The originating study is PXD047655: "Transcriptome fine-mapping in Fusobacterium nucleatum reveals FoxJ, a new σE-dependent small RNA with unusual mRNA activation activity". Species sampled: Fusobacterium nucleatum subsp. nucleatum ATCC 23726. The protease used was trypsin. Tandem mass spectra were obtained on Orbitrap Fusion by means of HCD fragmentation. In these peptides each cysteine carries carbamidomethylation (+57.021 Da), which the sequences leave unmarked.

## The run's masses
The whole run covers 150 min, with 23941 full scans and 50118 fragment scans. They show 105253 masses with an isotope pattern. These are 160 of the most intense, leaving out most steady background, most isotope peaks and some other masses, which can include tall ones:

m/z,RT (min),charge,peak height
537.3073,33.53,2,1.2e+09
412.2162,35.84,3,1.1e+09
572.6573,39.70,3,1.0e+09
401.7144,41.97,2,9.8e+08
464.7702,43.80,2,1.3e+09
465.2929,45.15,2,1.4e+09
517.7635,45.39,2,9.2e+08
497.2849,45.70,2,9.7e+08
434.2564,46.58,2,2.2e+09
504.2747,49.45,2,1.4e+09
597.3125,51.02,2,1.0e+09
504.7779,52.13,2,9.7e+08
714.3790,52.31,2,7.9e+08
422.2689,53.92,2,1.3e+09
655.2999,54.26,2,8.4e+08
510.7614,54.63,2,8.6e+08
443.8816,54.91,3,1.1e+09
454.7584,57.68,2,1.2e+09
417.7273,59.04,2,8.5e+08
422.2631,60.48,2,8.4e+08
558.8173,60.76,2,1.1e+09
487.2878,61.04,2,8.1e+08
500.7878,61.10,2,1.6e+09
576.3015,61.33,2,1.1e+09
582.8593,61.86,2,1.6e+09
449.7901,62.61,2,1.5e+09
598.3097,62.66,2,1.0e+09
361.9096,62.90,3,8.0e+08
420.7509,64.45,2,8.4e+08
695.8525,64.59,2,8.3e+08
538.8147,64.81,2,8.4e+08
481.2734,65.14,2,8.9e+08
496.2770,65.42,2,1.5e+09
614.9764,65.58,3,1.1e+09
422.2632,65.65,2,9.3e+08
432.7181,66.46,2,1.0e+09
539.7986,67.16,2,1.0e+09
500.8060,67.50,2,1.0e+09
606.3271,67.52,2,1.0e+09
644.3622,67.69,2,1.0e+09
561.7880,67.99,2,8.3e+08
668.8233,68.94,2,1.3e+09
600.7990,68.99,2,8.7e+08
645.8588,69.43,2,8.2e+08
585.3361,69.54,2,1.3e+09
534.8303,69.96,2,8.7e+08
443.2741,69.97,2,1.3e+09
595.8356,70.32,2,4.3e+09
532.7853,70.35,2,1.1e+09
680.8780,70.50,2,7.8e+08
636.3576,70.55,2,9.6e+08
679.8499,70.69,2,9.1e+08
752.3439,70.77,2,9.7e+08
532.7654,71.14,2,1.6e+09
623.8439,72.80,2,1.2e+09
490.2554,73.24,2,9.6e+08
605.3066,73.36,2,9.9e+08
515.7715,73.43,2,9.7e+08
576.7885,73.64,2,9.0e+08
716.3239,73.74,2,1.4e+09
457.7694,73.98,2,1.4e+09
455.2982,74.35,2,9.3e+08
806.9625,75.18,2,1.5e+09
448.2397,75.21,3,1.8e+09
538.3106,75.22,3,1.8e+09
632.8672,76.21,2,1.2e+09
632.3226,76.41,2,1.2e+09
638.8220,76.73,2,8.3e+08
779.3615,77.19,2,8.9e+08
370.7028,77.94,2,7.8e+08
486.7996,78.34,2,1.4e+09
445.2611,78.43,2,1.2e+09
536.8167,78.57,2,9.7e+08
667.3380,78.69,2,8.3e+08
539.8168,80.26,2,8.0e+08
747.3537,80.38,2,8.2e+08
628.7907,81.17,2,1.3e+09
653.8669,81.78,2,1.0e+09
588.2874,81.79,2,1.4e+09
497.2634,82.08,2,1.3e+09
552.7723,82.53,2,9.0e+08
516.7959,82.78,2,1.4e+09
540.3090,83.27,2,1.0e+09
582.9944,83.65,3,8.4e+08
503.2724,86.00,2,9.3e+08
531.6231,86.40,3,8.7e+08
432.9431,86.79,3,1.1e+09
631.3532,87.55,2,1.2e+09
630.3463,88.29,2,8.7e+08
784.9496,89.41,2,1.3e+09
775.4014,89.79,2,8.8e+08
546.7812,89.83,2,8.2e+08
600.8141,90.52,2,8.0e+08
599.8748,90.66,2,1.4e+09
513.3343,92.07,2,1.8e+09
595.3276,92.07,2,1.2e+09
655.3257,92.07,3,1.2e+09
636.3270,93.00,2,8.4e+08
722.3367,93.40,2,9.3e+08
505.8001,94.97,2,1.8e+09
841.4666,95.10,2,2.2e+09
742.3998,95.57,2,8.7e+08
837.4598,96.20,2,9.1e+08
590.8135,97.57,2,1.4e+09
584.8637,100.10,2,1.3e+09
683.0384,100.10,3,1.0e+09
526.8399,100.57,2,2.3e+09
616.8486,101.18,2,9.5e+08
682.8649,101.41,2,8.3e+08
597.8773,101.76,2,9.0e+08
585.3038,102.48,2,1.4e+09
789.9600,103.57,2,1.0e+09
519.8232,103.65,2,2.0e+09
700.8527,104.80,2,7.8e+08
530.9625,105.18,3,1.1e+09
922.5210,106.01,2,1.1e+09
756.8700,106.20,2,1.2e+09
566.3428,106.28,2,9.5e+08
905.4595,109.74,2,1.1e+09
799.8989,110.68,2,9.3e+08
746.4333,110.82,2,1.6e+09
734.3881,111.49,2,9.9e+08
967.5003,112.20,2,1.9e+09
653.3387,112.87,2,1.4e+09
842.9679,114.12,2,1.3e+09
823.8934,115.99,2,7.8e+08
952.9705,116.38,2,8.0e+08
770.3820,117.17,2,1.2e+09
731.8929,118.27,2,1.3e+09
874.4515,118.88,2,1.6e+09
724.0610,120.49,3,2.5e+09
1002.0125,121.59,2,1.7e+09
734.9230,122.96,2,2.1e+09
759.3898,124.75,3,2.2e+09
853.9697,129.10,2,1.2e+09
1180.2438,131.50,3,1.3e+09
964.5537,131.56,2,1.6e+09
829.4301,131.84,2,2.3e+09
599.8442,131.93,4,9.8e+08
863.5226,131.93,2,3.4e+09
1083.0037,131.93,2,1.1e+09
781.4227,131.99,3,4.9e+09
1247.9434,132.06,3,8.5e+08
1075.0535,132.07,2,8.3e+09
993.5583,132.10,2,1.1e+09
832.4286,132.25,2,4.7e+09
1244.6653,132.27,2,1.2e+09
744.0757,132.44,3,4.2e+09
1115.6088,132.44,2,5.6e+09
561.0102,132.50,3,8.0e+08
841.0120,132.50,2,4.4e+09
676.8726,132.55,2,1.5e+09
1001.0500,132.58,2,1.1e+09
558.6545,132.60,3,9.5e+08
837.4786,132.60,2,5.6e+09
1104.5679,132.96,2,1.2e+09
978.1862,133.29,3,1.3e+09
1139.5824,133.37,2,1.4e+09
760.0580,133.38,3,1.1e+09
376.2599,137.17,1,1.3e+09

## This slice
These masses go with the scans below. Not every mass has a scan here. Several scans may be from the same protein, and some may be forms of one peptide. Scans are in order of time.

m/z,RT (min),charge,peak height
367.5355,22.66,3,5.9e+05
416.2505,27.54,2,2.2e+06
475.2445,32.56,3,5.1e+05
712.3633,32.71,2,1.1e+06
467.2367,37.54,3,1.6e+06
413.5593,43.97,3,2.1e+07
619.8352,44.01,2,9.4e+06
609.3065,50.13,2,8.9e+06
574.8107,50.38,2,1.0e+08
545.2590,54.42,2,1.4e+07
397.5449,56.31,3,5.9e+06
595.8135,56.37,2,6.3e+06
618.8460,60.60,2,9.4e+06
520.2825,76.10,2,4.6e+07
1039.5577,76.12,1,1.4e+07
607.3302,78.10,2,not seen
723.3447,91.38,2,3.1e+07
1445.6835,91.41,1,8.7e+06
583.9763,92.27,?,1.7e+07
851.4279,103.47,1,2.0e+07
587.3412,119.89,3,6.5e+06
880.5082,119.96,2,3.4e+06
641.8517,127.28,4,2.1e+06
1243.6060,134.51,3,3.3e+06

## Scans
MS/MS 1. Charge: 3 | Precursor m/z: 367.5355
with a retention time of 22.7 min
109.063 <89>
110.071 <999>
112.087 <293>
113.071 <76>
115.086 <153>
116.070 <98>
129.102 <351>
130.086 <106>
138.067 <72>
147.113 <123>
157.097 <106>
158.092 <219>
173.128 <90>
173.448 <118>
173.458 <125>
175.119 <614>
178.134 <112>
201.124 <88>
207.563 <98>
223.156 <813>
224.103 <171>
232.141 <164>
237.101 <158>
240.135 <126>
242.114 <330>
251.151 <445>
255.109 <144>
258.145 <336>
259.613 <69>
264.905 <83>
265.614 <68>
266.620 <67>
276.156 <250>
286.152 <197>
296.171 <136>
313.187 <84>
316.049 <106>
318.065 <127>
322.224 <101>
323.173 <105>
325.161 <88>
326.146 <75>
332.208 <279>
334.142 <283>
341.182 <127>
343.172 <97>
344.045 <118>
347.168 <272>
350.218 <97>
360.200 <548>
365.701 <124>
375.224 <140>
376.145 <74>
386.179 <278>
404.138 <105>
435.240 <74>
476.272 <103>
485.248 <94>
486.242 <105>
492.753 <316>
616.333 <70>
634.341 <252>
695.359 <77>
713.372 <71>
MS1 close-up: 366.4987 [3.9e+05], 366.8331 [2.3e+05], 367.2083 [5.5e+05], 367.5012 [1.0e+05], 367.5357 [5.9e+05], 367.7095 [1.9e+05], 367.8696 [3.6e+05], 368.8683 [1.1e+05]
Peptide matches:
1. VDRNLRGDR (confidence 75%)
From: TolC family protein (HMPREF0397_1344, D5RDQ9), if the peptide is right
Ions assigned: immonium R-17 at 112.09, y1-17 at 158.09, y1 at 175.12, y7^3+ at 296.17, y3 at 347.17, y6^2+ at 365.70, y7-17^2+ at 435.24, b4 at 485.25, y4-17 at 486.24, y8-17^2+ at 492.75, y6-17 at 713.37

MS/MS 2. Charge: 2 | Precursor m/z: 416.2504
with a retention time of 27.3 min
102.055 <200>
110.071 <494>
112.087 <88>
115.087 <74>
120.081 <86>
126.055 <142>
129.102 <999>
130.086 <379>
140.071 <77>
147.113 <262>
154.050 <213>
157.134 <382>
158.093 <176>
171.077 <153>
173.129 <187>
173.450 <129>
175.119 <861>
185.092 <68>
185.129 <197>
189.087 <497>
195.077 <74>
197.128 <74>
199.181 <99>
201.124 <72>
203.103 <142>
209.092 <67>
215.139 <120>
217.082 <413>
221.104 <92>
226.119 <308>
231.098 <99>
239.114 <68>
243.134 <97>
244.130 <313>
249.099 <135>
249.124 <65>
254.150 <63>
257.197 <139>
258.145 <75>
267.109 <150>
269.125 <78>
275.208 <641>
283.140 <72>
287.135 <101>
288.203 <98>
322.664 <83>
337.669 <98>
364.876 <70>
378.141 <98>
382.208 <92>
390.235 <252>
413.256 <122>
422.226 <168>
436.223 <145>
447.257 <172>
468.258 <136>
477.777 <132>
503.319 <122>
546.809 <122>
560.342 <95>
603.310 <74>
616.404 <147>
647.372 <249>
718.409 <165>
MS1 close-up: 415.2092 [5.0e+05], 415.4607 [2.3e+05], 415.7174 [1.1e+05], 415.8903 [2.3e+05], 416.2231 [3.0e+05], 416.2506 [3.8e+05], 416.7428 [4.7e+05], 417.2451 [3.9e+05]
Peptide matches:
1. LASIGDKK (confidence 99%)
From: TolC family protein (HMPREF0397_1344, D5RDQ9)
Ions assigned: y1-18 at 129.10, y1-17 at 130.09, y1 at 147.11, a2 at 157.13, b2 at 185.13, b3-18 at 254.15, y2-18 at 257.20, internal-SIG at 258.15, y2 at 275.21, y3 at 390.24, y4 at 447.26, y5 at 560.34, y6 at 647.37, y7 at 718.41

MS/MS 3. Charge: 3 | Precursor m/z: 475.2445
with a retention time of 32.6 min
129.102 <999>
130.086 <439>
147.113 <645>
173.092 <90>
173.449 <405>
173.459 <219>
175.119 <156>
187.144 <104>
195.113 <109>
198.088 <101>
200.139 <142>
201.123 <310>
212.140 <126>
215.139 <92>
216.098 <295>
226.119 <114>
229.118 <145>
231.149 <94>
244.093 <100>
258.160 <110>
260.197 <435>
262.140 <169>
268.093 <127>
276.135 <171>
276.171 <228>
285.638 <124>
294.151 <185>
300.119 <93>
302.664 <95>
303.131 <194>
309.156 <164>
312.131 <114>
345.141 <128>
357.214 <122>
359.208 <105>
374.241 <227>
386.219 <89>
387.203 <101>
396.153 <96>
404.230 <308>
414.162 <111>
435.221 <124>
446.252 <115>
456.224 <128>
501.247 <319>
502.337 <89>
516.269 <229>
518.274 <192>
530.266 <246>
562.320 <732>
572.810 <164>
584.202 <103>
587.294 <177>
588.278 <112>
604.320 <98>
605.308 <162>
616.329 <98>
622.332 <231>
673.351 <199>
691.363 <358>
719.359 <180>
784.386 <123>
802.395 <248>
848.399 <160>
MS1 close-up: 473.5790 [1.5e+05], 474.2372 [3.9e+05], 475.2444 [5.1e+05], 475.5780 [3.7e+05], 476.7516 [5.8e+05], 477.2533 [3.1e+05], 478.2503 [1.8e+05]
Peptide matches:
1. KFQNSQESTNIK (confidence 99%)
From: TolC family protein (HMPREF0397_1344, D5RDQ9)
Ions assigned: y1-18 at 129.10, y1-17 at 130.09, y1 at 147.11, internal-SQ-18 at 198.09, internal-SQ at 216.10, b2-18 at 258.16, y2 at 260.20, internal-FQ at 276.14, b2 at 276.17, b5-18^2+ at 294.15, internal-STN at 303.13, internal-SQE at 345.14, y3-17 at 357.21, y3 at 374.24, b3-18 at 386.22, b3-17 at 387.20, b3 at 404.23, b4-17 at 501.25, b4 at 518.27, y5 at 562.32, b5-18 at 587.29, b5-17 at 588.28, b5 at 605.31, y6-18 at 673.35, y6 at 691.36, y7-17 at 802.40

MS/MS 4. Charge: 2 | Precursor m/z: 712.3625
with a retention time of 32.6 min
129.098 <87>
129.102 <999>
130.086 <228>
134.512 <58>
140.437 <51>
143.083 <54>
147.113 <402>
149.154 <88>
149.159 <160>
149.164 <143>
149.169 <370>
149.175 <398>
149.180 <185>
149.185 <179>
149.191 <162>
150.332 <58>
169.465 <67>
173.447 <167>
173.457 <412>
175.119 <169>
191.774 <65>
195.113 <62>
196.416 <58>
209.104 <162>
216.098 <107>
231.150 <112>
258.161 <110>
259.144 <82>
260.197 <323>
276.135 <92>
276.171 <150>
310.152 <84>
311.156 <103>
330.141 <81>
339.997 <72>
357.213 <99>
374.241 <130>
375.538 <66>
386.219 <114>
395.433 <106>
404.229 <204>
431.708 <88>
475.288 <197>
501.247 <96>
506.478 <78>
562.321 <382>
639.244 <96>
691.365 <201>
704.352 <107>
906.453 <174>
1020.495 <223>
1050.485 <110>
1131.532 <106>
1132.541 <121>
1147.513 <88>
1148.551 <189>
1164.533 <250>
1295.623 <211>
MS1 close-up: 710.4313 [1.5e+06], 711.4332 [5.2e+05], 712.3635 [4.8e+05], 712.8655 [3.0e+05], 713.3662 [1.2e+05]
The same neutral mass as scan 3, in a different charge state and at about the same time. Shared peaks include that scan's b2, b3, y1, y2, y3, y5 and y6.
Peptide matches:
1. KFQNSQESTNIK (confidence 99%)
From: TolC family protein (HMPREF0397_1344, D5RDQ9)
Ions assigned: y1-18 at 129.10, y1-17 at 130.09, y1 at 147.11, internal-SQ at 216.10, b2-18 at 258.16, b2-17 at 259.14, y2 at 260.20, internal-FQ at 276.14, b2 at 276.17, internal-QNS at 330.14, y3-17 at 357.21, y3 at 374.24, b3-18 at 386.22, b3 at 404.23, b7^2+ at 431.71, y4 at 475.29, b4-17 at 501.25, y5 at 562.32, y6 at 691.37, y8 at 906.45, y9 at 1020.50, b9 at 1050.49, y10-17 at 1131.53, y10-17 iso1 at 1132.54, y10 at 1148.55, b10 at 1164.53, y11 at 1295.62

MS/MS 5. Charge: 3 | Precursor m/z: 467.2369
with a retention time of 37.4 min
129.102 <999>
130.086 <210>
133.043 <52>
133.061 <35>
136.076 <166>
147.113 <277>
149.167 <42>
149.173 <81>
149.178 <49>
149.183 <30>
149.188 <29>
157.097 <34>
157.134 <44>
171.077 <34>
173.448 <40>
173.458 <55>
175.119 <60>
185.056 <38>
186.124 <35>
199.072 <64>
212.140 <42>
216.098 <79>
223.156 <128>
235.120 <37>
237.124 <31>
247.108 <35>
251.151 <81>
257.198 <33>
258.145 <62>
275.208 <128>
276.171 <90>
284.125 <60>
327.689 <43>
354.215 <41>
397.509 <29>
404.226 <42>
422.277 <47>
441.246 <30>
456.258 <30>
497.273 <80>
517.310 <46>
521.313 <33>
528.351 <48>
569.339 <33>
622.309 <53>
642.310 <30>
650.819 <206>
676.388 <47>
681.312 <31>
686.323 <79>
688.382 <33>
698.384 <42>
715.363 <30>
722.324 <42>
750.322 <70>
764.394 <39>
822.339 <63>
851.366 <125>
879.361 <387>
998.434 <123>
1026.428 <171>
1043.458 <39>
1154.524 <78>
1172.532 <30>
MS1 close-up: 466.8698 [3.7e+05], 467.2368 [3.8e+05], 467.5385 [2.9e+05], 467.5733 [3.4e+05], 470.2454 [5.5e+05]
Peptide matches:
1. VGNDRGSYEFKK (confidence 99%)
From: TolC family protein (HMPREF0397_1344, D5RDQ9)
Ions assigned: a2 at 129.10, y1-17 at 130.09, immonium Y at 136.08, y1 at 147.11, b2 at 157.10, y2-18 at 257.20, y2 at 275.21, internal-FK at 276.17, y3 at 422.28, y10^2+ at 622.31, y11-17^2+ at 642.31, y11^2+ at 650.82, b7 at 686.32

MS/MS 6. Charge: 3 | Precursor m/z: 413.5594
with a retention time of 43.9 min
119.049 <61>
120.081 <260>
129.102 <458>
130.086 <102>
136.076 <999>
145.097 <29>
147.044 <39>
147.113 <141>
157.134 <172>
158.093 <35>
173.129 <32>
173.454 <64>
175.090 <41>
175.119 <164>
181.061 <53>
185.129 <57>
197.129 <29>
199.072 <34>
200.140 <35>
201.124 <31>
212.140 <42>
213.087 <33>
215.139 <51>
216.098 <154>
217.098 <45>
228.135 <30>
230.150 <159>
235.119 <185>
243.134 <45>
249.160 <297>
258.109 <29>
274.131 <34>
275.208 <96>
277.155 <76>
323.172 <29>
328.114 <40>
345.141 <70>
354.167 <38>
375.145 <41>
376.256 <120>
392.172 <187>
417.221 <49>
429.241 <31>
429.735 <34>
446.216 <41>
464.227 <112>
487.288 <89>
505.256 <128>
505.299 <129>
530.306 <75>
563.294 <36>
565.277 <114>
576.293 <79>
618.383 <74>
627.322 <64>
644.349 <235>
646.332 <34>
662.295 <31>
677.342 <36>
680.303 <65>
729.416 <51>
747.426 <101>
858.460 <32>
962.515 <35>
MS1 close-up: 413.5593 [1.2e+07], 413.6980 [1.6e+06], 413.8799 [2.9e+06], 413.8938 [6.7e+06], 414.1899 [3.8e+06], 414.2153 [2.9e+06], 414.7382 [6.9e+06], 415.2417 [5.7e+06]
Peptide matches:
1. YLSQEIETKK (confidence 99%)
From: TolC family protein (HMPREF0397_1344, D5RDQ9)
Ions assigned: y1-18 at 129.10, y1-17 at 130.09, immonium Y at 136.08, y1 at 147.11, a2 at 249.16, y2 at 275.21, b2 at 277.16, internal-SQE at 345.14, y3 at 376.26, y7-18^2+ at 429.24, y7-17^2+ at 429.74, y4-18 at 487.29, y4 at 505.30, y5 at 618.38, y6-18 at 729.42, y6 at 747.43, y7-17 at 858.46, y8 at 962.52

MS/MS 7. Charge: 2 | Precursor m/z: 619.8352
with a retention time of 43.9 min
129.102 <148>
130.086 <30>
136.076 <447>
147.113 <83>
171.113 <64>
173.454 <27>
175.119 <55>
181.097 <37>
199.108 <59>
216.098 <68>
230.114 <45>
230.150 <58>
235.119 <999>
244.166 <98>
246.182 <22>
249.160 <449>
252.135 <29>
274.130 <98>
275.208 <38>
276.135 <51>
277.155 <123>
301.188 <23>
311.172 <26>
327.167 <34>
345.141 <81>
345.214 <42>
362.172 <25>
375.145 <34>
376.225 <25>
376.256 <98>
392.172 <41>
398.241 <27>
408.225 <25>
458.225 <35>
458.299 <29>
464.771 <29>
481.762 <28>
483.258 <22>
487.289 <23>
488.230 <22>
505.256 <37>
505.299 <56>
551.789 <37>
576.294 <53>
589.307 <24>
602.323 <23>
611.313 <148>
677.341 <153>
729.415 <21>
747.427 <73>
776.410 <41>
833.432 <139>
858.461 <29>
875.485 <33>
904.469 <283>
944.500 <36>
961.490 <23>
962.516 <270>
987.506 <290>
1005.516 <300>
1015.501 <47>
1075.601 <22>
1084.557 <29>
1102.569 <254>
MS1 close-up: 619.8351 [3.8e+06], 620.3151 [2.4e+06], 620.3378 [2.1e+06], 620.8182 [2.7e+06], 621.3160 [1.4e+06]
The same neutral mass as scan 6, at another charge and at about the same time. Shared peaks include scan 6's b2, y1, y2, y3, y4, y6 and y8.
Peptide matches:
1. YLSQEIETKK (confidence 99%)
From: TolC family protein (HMPREF0397_1344, D5RDQ9)
Ions assigned: y1-18 at 129.10, y1-17 at 130.09, immonium Y at 136.08, y1 at 147.11, a2 at 249.16, y2 at 275.21, b2 at 277.16, internal-SQE at 345.14, y3 at 376.26, internal-LSQE at 458.23, y8^2+ at 481.76, y4-18 at 487.29, y4 at 505.30, y6-18 at 729.42, y6 at 747.43, y7-17 at 858.46, y7 at 875.49, y8-18 at 944.50, y8 at 962.52, y9 at 1075.60

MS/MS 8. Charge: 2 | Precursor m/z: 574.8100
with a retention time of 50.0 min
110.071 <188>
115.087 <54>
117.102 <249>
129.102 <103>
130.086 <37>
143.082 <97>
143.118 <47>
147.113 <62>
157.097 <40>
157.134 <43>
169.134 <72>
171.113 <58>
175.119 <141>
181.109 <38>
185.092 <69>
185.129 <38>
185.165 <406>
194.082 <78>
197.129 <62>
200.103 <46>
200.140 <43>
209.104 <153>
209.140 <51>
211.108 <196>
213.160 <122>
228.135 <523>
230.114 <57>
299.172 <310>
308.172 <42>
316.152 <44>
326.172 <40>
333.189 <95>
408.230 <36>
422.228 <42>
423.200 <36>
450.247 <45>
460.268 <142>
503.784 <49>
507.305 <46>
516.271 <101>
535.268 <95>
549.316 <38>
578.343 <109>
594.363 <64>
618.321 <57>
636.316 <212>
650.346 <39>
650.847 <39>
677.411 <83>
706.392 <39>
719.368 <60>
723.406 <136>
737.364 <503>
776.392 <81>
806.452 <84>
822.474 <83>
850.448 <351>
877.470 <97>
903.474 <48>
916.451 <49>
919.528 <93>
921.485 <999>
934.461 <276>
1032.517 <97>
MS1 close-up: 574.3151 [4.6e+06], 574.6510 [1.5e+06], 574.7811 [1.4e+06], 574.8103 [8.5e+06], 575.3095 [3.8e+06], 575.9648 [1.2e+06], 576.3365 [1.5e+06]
Peptide matches:
1. VQALTTTQMR (confidence 99%)
From: OmpA family protein (HMPREF0397_2105, D5RFX0)
Ions assigned: internal-AL-28 at 157.13, y1 at 175.12, internal-AL at 185.13, internal-QA at 200.10, a2 at 200.14, b2-17 at 211.11, b2 at 228.14, internal-TQ at 230.11, b3 at 299.17, y9-18^2+ at 516.27, y4 at 535.27, y5 at 636.32, y6 at 737.36, y7 at 850.45, y8-18 at 903.47, y8 at 921.49, y9-17 at 1032.52

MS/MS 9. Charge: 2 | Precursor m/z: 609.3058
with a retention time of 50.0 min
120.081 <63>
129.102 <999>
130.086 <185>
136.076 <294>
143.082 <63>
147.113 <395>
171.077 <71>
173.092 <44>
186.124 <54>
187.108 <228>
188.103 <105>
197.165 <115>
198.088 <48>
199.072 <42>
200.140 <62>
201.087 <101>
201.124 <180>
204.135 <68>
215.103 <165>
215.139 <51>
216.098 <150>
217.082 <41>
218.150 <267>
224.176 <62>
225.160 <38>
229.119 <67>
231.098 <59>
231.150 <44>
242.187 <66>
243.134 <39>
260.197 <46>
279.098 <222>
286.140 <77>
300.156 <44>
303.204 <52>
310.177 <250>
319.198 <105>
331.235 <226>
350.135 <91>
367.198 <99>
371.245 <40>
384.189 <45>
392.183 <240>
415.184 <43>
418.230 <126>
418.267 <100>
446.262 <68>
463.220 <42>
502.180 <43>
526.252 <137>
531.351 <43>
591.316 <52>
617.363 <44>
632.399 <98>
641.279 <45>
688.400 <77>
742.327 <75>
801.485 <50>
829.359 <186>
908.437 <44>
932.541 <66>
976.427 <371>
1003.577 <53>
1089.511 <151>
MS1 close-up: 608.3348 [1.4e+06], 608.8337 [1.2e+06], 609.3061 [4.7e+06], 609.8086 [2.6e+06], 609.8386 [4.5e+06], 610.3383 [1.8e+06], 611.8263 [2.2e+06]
Peptide matches:
1. KLFSTDSEYK (confidence 99%)
From: TolC family protein (HMPREF0397_1344, D5RDQ9)
Ions assigned: immonium F at 120.08, y1-18 at 129.10, y1-17 at 130.09, immonium Y at 136.08, y1 at 147.11, b2-18 at 224.18, b2-17 at 225.16, b2 at 242.19, y2 at 310.18, b3-18 at 371.25, y7^2+ at 415.18, y4 at 526.25, y5 at 641.28, y6 at 742.33, y7 at 829.36, b8 at 908.44, y8 at 976.43, y9 at 1089.51
Probable second peptide in the scan: NTASNVTIVTAK, 2+, precursor 609.84. Ions: b2 at 216.10, y2 at 218.15, y3 at 319.20, y4 at 418.27, y5 at 531.35, y6 at 632.40, y9 at 932.54, y10 at 1003.58

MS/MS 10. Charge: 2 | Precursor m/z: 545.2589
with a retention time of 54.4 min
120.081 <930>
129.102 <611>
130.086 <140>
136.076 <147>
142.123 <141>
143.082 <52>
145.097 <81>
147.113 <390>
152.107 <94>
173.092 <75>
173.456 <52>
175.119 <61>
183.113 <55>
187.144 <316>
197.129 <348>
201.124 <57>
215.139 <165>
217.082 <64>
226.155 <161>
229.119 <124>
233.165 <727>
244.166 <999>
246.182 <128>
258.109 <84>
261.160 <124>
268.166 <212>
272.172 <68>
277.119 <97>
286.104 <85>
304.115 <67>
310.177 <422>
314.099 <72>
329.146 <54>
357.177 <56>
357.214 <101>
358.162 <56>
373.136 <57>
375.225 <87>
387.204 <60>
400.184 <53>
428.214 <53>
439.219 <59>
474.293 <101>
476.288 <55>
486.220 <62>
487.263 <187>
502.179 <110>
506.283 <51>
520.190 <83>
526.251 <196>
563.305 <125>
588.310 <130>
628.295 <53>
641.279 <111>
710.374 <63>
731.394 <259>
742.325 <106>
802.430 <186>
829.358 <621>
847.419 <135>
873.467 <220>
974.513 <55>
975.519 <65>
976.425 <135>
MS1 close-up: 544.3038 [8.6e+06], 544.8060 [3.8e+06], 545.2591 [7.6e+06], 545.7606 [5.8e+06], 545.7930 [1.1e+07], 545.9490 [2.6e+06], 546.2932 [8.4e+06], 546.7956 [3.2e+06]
Compared with scan 9, the neutral mass is about 128.09 Da lighter. Shared peaks include scan 9's y1, y2, y4, y5, y6, y7 and y8.
Peptide matches:
1. LFSTDSEYK (confidence 99%)
From: TolC family protein (HMPREF0397_1344, D5RDQ9)
Ions assigned: immonium F at 120.08, y1-18 at 129.10, y1-17 at 130.09, immonium Y at 136.08, y1 at 147.11, a2 at 233.17, b2 at 261.16, internal-STD-18 at 286.10, internal-STD at 304.12, y2 at 310.18, y3 at 439.22, y4 at 526.25, y5 at 641.28, y6 at 742.33, y7 at 829.36, y8 at 976.43
Probable second peptide in the scan: LTAAGAEVEVK, 2+, precursor 544.30. Ions: b2 at 215.14, y2 at 246.18, b4 at 357.21, y3 at 375.23, y4 at 474.29, y7 at 731.39, y8 at 802.43, y9 at 873.47, y10 at 974.51

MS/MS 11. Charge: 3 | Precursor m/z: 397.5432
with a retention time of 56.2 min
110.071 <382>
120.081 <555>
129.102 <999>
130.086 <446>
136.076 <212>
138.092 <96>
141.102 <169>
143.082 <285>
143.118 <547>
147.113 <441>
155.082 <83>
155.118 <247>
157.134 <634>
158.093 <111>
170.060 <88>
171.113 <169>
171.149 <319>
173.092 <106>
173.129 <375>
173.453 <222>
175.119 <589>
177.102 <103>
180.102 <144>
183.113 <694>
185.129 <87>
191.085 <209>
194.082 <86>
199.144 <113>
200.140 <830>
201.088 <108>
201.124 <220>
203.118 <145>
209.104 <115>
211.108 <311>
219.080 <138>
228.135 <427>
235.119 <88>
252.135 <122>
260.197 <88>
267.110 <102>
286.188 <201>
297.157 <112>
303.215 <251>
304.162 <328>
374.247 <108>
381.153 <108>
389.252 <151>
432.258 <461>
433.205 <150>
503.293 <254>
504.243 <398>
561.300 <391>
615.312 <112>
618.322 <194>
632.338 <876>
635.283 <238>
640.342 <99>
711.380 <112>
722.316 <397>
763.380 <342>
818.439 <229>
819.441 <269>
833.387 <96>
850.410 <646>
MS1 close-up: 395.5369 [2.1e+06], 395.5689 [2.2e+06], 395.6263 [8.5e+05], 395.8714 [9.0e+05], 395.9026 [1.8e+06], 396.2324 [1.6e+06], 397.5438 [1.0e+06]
Peptide matches:
1. LNLSMAEERK (confidence 90%)
From: TolC family protein (HMPREF0397_1344, D5RDQ9)
Ions assigned: y1-18 at 129.10, y1-17 at 130.09, y1 at 147.11, a2 at 200.14, b2-17 at 211.11, b2 at 228.14, y2-17 at 286.19, y2 at 303.22, y3 at 432.26, y4 at 561.30, y5-17 at 615.31, y5 at 632.34, y6 at 763.38, y7-17 at 833.39, y7 at 850.41

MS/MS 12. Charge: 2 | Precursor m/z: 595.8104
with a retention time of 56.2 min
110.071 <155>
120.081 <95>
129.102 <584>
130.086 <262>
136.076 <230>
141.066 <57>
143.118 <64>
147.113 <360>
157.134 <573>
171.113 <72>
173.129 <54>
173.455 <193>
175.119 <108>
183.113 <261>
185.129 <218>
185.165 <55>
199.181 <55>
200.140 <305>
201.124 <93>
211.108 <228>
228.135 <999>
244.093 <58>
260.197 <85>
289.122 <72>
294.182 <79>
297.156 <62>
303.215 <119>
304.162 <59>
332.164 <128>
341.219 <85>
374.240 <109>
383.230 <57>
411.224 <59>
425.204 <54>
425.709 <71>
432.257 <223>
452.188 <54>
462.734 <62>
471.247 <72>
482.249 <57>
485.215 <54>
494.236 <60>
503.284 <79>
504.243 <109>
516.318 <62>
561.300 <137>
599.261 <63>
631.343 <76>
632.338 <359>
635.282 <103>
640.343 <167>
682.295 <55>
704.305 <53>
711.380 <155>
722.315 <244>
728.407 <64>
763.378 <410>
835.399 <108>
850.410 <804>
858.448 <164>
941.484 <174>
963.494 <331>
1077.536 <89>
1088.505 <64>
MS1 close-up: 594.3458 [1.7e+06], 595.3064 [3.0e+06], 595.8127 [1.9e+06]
Same neutral mass as scan 11, in a different charge state and at about the same time. Shared peaks include that scan's b2, y1, y2, y3, y4, y5, y6 and y7.
Peptide matches:
1. LNLSMAEERK (confidence 90%)
From: TolC family protein (HMPREF0397_1344, D5RDQ9)
Ions assigned: y1-18 at 129.10, y1-17 at 130.09, y1 at 147.11, internal-LS-28 at 173.13, internal-LS-18 at 183.11, a2 at 200.14, internal-LS at 201.12, b2-17 at 211.11, b2 at 228.14, y2 at 303.22, b3 at 341.22, b4-17 at 411.22, y7^2+ at 425.71, y3 at 432.26, y8^2+ at 482.25, y4 at 561.30, y5 at 632.34, y6 at 763.38, y7 at 850.41, y8 at 963.49, y9 at 1077.54
Probable second peptide in the scan: AIM(ox)FAHENIK, 2+, precursor 595.31. Ions: b2 at 185.13, y2 at 260.20, b3 at 332.16, y3 at 374.24, y4 at 503.28, y5 at 640.34, y6 at 711.38, y7 at 858.45

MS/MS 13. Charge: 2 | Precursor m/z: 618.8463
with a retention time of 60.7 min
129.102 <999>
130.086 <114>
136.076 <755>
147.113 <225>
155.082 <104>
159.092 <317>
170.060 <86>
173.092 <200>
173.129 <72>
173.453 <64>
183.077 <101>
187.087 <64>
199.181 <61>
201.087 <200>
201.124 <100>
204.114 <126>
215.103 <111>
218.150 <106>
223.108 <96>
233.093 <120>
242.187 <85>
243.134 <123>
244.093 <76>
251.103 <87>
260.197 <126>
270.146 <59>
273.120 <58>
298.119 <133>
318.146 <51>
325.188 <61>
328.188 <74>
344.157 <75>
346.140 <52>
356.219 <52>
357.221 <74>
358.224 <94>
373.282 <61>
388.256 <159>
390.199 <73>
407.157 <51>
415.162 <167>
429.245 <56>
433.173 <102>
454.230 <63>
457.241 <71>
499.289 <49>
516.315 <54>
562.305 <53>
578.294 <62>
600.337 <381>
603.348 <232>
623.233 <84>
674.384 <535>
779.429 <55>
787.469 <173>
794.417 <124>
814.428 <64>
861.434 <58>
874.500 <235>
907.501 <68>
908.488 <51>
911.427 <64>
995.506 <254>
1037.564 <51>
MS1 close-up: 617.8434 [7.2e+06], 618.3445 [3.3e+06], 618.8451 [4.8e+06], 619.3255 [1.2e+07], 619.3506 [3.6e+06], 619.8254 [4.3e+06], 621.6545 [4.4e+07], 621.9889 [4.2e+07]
Peptide matches:
1. LKSEYNELLK (confidence 99%)
From: TolC family protein (HMPREF0397_1344, D5RDQ9)
Ions assigned: y1-18 at 129.10, y1-17 at 130.09, immonium Y at 136.08, y1 at 147.11, b2 at 242.19, y2 at 260.20, internal-ELL at 356.22, y3 at 373.28, internal-EYN at 407.16, y9^2+ at 562.31, y6 at 779.43, y8 at 995.51
Probable second peptide in the scan: EAYSIASQGLAK, 2+, precursor 619.33. Ions: b2 at 201.09, y2 at 218.15, y4 at 388.26, y5 at 516.32, y6 at 603.35, y7 at 674.38, y8 at 787.47, y9 at 874.50, y10 at 1037.56

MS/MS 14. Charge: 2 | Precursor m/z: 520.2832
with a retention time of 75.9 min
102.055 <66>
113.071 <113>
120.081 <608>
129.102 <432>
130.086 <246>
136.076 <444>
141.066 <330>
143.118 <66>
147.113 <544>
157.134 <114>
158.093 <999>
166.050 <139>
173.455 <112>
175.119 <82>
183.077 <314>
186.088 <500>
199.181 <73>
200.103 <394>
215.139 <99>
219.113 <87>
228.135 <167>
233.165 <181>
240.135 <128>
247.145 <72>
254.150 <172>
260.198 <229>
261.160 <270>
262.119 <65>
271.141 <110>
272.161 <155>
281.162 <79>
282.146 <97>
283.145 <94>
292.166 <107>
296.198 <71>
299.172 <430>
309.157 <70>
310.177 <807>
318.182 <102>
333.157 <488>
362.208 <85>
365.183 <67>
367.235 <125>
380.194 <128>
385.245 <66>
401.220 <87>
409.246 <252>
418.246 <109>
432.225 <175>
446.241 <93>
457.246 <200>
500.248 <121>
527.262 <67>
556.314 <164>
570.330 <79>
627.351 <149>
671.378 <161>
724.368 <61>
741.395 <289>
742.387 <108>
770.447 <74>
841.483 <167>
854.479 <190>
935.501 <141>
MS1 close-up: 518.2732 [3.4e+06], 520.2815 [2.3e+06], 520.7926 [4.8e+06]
Peptide matches:
1. NALNAFVYK (confidence 99%)
From: TolC family protein (HMPREF0397_1344, D5RDQ9)
Ions assigned: immonium F at 120.08, y1-18 at 129.10, y1-17 at 130.09, immonium Y at 136.08, y1 at 147.11, a2 at 158.09, b2 at 186.09, internal-AF at 219.11, internal-LN at 228.14, internal-FV at 247.15, b3-18 at 281.16, b3-17 at 282.15, y2-18 at 292.17, b3 at 299.17, y2 at 310.18, internal-AFV at 318.18, internal-NAF at 333.16, y3 at 409.25, internal-NAFV at 432.23, internal-LNAF at 446.24, y4 at 556.31, y5 at 627.35, y6-17 at 724.37, y6 at 741.40, y7 at 854.48
Probable second peptide in the scan: AQAVTLFYK, 2+, precursor 520.79. Ions: b2 at 200.10, b3 at 271.14, y3 at 457.25, y4 at 570.33, y5 at 671.38, y6 at 770.45, y7 at 841.48

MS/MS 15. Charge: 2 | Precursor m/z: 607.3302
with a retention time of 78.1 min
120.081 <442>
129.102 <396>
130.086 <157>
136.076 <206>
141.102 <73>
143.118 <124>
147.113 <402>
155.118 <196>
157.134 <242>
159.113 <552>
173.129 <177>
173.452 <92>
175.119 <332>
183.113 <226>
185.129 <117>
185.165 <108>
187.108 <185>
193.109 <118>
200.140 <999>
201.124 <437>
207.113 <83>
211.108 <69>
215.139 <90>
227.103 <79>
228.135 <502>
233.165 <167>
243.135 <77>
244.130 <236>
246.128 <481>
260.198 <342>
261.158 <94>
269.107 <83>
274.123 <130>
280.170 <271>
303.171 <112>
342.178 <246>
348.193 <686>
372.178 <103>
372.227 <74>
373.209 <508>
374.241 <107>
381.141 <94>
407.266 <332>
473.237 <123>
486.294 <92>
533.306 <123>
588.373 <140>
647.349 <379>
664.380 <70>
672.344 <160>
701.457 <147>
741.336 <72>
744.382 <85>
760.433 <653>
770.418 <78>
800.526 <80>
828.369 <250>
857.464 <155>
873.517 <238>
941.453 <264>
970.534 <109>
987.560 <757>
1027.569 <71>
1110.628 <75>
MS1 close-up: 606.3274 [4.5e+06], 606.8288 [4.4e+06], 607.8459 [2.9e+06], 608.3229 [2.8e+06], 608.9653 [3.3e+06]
Peptide matches:
1. INNLQLEQNK (confidence 40%)
From: a variant or close relative of TolC family protein (HMPREF0397_1344, D5RDQ9), if the peptide is right
Ions assigned: y1-18 at 129.10, y1-17 at 130.09, y1 at 147.11, a2 at 200.14, b2-17 at 211.11, b2 at 228.14, y2-17 at 244.13, y2 at 261.16, b3 at 342.18

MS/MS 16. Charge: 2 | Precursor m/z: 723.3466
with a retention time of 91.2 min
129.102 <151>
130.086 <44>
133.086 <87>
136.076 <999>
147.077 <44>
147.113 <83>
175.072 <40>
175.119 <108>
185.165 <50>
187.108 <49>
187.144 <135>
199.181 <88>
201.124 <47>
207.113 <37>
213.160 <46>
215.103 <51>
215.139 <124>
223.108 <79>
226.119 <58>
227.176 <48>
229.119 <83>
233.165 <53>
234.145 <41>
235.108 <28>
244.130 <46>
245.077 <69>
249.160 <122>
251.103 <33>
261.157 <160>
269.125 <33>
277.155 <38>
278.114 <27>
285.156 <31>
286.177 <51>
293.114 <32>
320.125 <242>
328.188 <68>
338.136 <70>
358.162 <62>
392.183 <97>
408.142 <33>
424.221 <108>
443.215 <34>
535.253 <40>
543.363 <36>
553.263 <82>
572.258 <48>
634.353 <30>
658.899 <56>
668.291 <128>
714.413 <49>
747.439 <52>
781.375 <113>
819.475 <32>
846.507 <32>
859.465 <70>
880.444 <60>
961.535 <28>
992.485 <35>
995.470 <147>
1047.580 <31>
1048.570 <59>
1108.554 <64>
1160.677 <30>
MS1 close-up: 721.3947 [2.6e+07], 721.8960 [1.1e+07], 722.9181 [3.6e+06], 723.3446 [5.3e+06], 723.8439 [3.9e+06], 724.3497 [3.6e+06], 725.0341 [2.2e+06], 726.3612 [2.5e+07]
Peptide matches:
1. SSYLDVIDEYNK (confidence 99%)
From: TolC family protein (HMPREF0397_1344, D5RDQ9)
Ions assigned: y1-18 at 129.10, y1-17 at 130.09, immonium Y at 136.08, a2 at 147.08, y1 at 147.11, b2 at 175.07, internal-VI-28 at 185.17, internal-DV-28 at 187.11, internal-LD-28 at 201.12, internal-VI at 213.16, internal-DV at 215.10, internal-SY-28 at 223.11, internal-LD at 229.12, y2-17 at 244.13, internal-DE at 245.08, internal-YL-28 at 249.16, internal-SY at 251.10, y2 at 261.16, internal-YL at 277.16, internal-YN at 278.11, internal-EY at 293.11, b3-18 at 320.13, internal-LDV at 328.19, b3 at 338.14, internal-IDE at 358.16, internal-YLD at 392.18, internal-DEY at 408.14, y3 at 424.22, internal-DVID at 443.22, y4-18 at 535.25, y4 at 553.26, y5 at 668.29, y6 at 781.38, y7 at 880.44, y8 at 995.47, y9 at 1108.55

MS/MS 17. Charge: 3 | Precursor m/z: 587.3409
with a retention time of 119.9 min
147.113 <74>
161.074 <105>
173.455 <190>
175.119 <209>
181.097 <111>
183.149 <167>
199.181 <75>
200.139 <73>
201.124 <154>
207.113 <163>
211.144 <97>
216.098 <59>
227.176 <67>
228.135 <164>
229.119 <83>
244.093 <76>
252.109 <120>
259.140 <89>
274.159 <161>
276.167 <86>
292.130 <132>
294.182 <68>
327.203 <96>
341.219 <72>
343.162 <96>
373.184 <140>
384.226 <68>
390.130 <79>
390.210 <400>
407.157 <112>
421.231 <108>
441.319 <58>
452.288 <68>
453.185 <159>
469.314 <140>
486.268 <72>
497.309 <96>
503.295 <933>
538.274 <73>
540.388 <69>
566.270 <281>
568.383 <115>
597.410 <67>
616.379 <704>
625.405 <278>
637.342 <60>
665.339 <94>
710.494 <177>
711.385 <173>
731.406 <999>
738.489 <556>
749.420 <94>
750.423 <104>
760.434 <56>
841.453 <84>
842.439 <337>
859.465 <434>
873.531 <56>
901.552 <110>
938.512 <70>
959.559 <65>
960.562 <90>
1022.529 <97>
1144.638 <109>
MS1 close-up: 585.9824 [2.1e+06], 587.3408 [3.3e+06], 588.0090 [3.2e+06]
Peptide matches:
1. KINLVGLYQDILNTR (confidence 99%)
From: TolC family protein (HMPREF0397_1344, D5RDQ9)
Ions assigned: y1 at 175.12, internal-IL-28 at 199.18, internal-IN-28 at 200.14, internal-DI-28 at 201.12, internal-NT at 216.10, internal-IL at 227.18, internal-IN at 228.14, internal-DI at 229.12, internal-QD at 244.09, y2-17 at 259.14, y2 at 276.17, internal-YQ at 292.13, internal-NLV at 327.20, internal-INL at 341.22, y3-17 at 373.18, internal-NLVG at 384.23, y3 at 390.21, internal-YQD at 407.16, y7-18^2+ at 421.23, a4 at 441.32, b4-17 at 452.29, b4 at 469.31, y4-17 at 486.27, y4 at 503.30, a5 at 540.39, b5 at 568.38, a6 at 597.41, y5 at 616.38, b6 at 625.41, a7 at 710.49, y6 at 731.41, b7 at 738.49, y7-18 at 841.45, y7-17 at 842.44, y7 at 859.47, b8 at 901.55, y8 at 1022.53, b10 at 1144.64

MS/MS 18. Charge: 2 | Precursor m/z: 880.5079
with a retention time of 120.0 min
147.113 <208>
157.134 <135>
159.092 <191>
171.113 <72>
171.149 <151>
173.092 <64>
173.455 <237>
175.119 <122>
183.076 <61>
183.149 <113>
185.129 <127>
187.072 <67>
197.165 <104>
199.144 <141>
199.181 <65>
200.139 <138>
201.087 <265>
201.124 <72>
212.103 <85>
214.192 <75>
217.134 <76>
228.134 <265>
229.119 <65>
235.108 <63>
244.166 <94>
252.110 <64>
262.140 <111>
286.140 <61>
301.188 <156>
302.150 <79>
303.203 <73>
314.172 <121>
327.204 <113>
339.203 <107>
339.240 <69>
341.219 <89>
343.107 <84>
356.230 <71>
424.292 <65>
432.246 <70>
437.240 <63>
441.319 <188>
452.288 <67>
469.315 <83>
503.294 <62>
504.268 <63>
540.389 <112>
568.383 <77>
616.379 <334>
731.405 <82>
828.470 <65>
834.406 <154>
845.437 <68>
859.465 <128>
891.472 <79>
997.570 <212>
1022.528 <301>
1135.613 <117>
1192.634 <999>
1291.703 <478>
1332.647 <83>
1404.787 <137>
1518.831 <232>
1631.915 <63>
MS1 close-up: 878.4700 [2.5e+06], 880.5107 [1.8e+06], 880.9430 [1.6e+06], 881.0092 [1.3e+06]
Same neutral mass as scan 17, in a different charge state and at about the same time. Recurring here: scan 17's b4, b5, y1, y4, y5, y6, y7 and y8.
Peptide matches:
1. KINLVGLYQDILNTR (confidence 99%)
From: TolC family protein (HMPREF0397_1344, D5RDQ9)
Ions assigned: internal-GL at 171.11, y1 at 175.12, internal-IN-28 at 200.14, internal-DI-28 at 201.12, a2 at 214.19, internal-IN at 228.13, internal-DI at 229.12, internal-NLV at 327.20, b3-17 at 339.20, internal-INL at 341.22, b3 at 356.23, a4 at 441.32, b4-17 at 452.29, b4 at 469.32, y4 at 503.29, a5 at 540.39, b5 at 568.38, y5 at 616.38, y6 at 731.41, y7 at 859.47, y8 at 1022.53, y9 at 1135.61, y10 at 1192.63, y11 at 1291.70, y12 at 1404.79, y13 at 1518.83, y14 at 1631.92

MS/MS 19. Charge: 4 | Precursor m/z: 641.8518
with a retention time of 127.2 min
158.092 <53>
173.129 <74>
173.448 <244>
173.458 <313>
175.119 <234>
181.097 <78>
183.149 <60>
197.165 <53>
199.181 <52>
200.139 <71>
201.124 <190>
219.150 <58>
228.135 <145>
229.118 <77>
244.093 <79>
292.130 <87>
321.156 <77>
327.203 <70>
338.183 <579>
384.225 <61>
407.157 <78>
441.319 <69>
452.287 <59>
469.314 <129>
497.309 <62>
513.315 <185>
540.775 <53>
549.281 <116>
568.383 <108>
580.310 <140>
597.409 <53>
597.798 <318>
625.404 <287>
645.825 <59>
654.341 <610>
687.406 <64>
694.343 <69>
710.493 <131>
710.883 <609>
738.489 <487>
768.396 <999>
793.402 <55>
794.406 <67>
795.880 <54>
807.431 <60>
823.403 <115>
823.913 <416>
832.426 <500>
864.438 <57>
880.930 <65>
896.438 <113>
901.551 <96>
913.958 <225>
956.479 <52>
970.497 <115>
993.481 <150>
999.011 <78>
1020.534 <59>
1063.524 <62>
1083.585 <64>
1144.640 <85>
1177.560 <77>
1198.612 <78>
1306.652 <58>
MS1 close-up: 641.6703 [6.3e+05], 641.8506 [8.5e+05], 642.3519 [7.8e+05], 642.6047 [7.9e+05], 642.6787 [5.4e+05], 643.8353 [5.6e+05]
Relative to scan 18, the neutral mass is about 804.38 Da heavier. Recurring here: scan 18's b4, b5 and y1.
Peptide matches:
1. KINLVGLYQDILNTRNELEYR (confidence 99%)
From: TolC family protein (HMPREF0397_1344, D5RDQ9)
Ions assigned: y1-17 at 158.09, y1 at 175.12, internal-IN-28 at 200.14, internal-DI-28 at 201.12, internal-IN at 228.14, internal-DI at 229.12, internal-QD at 244.09, internal-YQ at 292.13, y2-17 at 321.16, internal-NLV at 327.20, y2 at 338.18, internal-NLVG at 384.23, internal-YQD at 407.16, a4 at 441.32, b4-17 at 452.29, b4 at 469.31, y8^2+ at 540.78, b5 at 568.38, y4 at 580.31, a6 at 597.41, y9^2+ at 597.80, b6 at 625.40, y10-17^2+ at 645.83, y10^2+ at 654.34, a7 at 710.49, y11^2+ at 710.88, b7 at 738.49, y12^2+ at 768.40, y6 at 823.40, y13-17^2+ at 823.91, y13^2+ at 832.43, b8 at 901.55, y14^2+ at 913.96, y15^2+ at 970.50, y16^2+ at 999.01, y8-17 at 1063.52, b10 at 1144.64, y9-17 at 1177.56

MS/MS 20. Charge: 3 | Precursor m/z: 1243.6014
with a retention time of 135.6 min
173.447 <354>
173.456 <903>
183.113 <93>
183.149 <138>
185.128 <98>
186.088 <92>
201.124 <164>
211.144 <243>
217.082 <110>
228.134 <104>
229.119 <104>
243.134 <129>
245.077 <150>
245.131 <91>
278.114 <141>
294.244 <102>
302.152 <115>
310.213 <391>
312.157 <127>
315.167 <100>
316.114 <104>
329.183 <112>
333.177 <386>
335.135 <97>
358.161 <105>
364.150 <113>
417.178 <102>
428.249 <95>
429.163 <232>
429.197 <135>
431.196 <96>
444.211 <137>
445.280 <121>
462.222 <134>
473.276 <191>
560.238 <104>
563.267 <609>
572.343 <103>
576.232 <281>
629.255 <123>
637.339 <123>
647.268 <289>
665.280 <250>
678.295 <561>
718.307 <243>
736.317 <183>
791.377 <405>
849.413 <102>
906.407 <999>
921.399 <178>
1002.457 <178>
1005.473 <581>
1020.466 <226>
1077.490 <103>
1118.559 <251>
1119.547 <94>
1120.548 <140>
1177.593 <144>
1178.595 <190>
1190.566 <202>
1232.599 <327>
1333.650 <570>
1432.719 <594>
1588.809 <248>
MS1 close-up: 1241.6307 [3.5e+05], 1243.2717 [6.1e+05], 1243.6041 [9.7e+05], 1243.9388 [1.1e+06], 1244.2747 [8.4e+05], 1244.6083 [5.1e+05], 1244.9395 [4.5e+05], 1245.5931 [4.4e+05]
Peptide matches: no confident match
Seems to contain ions of: ETTDFAAGQVGIMLADELNYGVVTNLVDIDTEGEK, 3+, precursor 1243.27. Ions: y3 at 333.18, y4 at 462.22, y5 at 563.27, b6 at 665.28, y6 at 678.30, b7 at 736.32, y7 at 791.38, y8 at 906.41, b9 at 921.40, y9 at 1005.47, b10 at 1020.47, b11 at 1077.49, y10 at 1118.56, b12 at 1190.57, y11 at 1232.60, y12 at 1333.65, y13 at 1432.72, y15 at 1588.81

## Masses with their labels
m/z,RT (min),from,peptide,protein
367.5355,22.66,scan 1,VDRNLRGDR (uncertain),"TolC family protein (D5RDQ9), if the peptide is right"
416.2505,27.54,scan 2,LASIGDKK,TolC family protein (D5RDQ9)
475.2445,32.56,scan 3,KFQNSQESTNIK,TolC family protein (D5RDQ9)
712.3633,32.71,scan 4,KFQNSQESTNIK,TolC family protein (D5RDQ9)
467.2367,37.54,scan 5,VGNDRGSYEFKK,TolC family protein (D5RDQ9)
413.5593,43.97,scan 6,YLSQEIETKK,TolC family protein (D5RDQ9)
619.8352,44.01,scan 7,YLSQEIETKK,TolC family protein (D5RDQ9)
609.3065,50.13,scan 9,KLFSTDSEYK,TolC family protein (D5RDQ9)
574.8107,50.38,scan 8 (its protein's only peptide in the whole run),VQALTTTQMR,OmpA family protein (D5RFX0) (rests on one peptide)
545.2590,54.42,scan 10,LFSTDSEYK,TolC family protein (D5RDQ9)
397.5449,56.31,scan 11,LNLSMAEERK,TolC family protein (D5RDQ9)
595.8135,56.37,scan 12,LNLSMAEERK,TolC family protein (D5RDQ9)
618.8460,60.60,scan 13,LKSEYNELLK,TolC family protein (D5RDQ9)
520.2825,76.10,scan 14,NALNAFVYK,TolC family protein (D5RDQ9)
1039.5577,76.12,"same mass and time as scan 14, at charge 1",NALNAFVYK,TolC family protein (D5RDQ9)
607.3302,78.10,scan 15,INNLQLEQNK (only a guess),"a variant or close relative of TolC family protein (D5RDQ9), if the peptide is right"
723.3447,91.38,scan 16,SSYLDVIDEYNK,TolC family protein (D5RDQ9)
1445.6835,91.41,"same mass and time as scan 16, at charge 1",SSYLDVIDEYNK,TolC family protein (D5RDQ9)
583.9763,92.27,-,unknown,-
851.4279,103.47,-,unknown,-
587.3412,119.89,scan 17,KINLVGLYQDILNTR,TolC family protein (D5RDQ9)
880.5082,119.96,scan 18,KINLVGLYQDILNTR,TolC family protein (D5RDQ9)
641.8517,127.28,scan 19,KINLVGLYQDILNTRNELEYR,TolC family protein (D5RDQ9)
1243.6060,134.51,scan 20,unknown,-

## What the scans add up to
- Scans 2, 3, 4, 5, 6, 7, 9, 10, 11, 12, 13, 14, 16, 17, 18 and 19: 12 peptides of TolC family protein (HMPREF0397_1344, D5RDQ9). These scans cover residues 37-59, 160-180, 276-285, 327-336, 363-380, 400-421 and 424-432 of its 437 residues. Scans 1 and 15 may belong here too.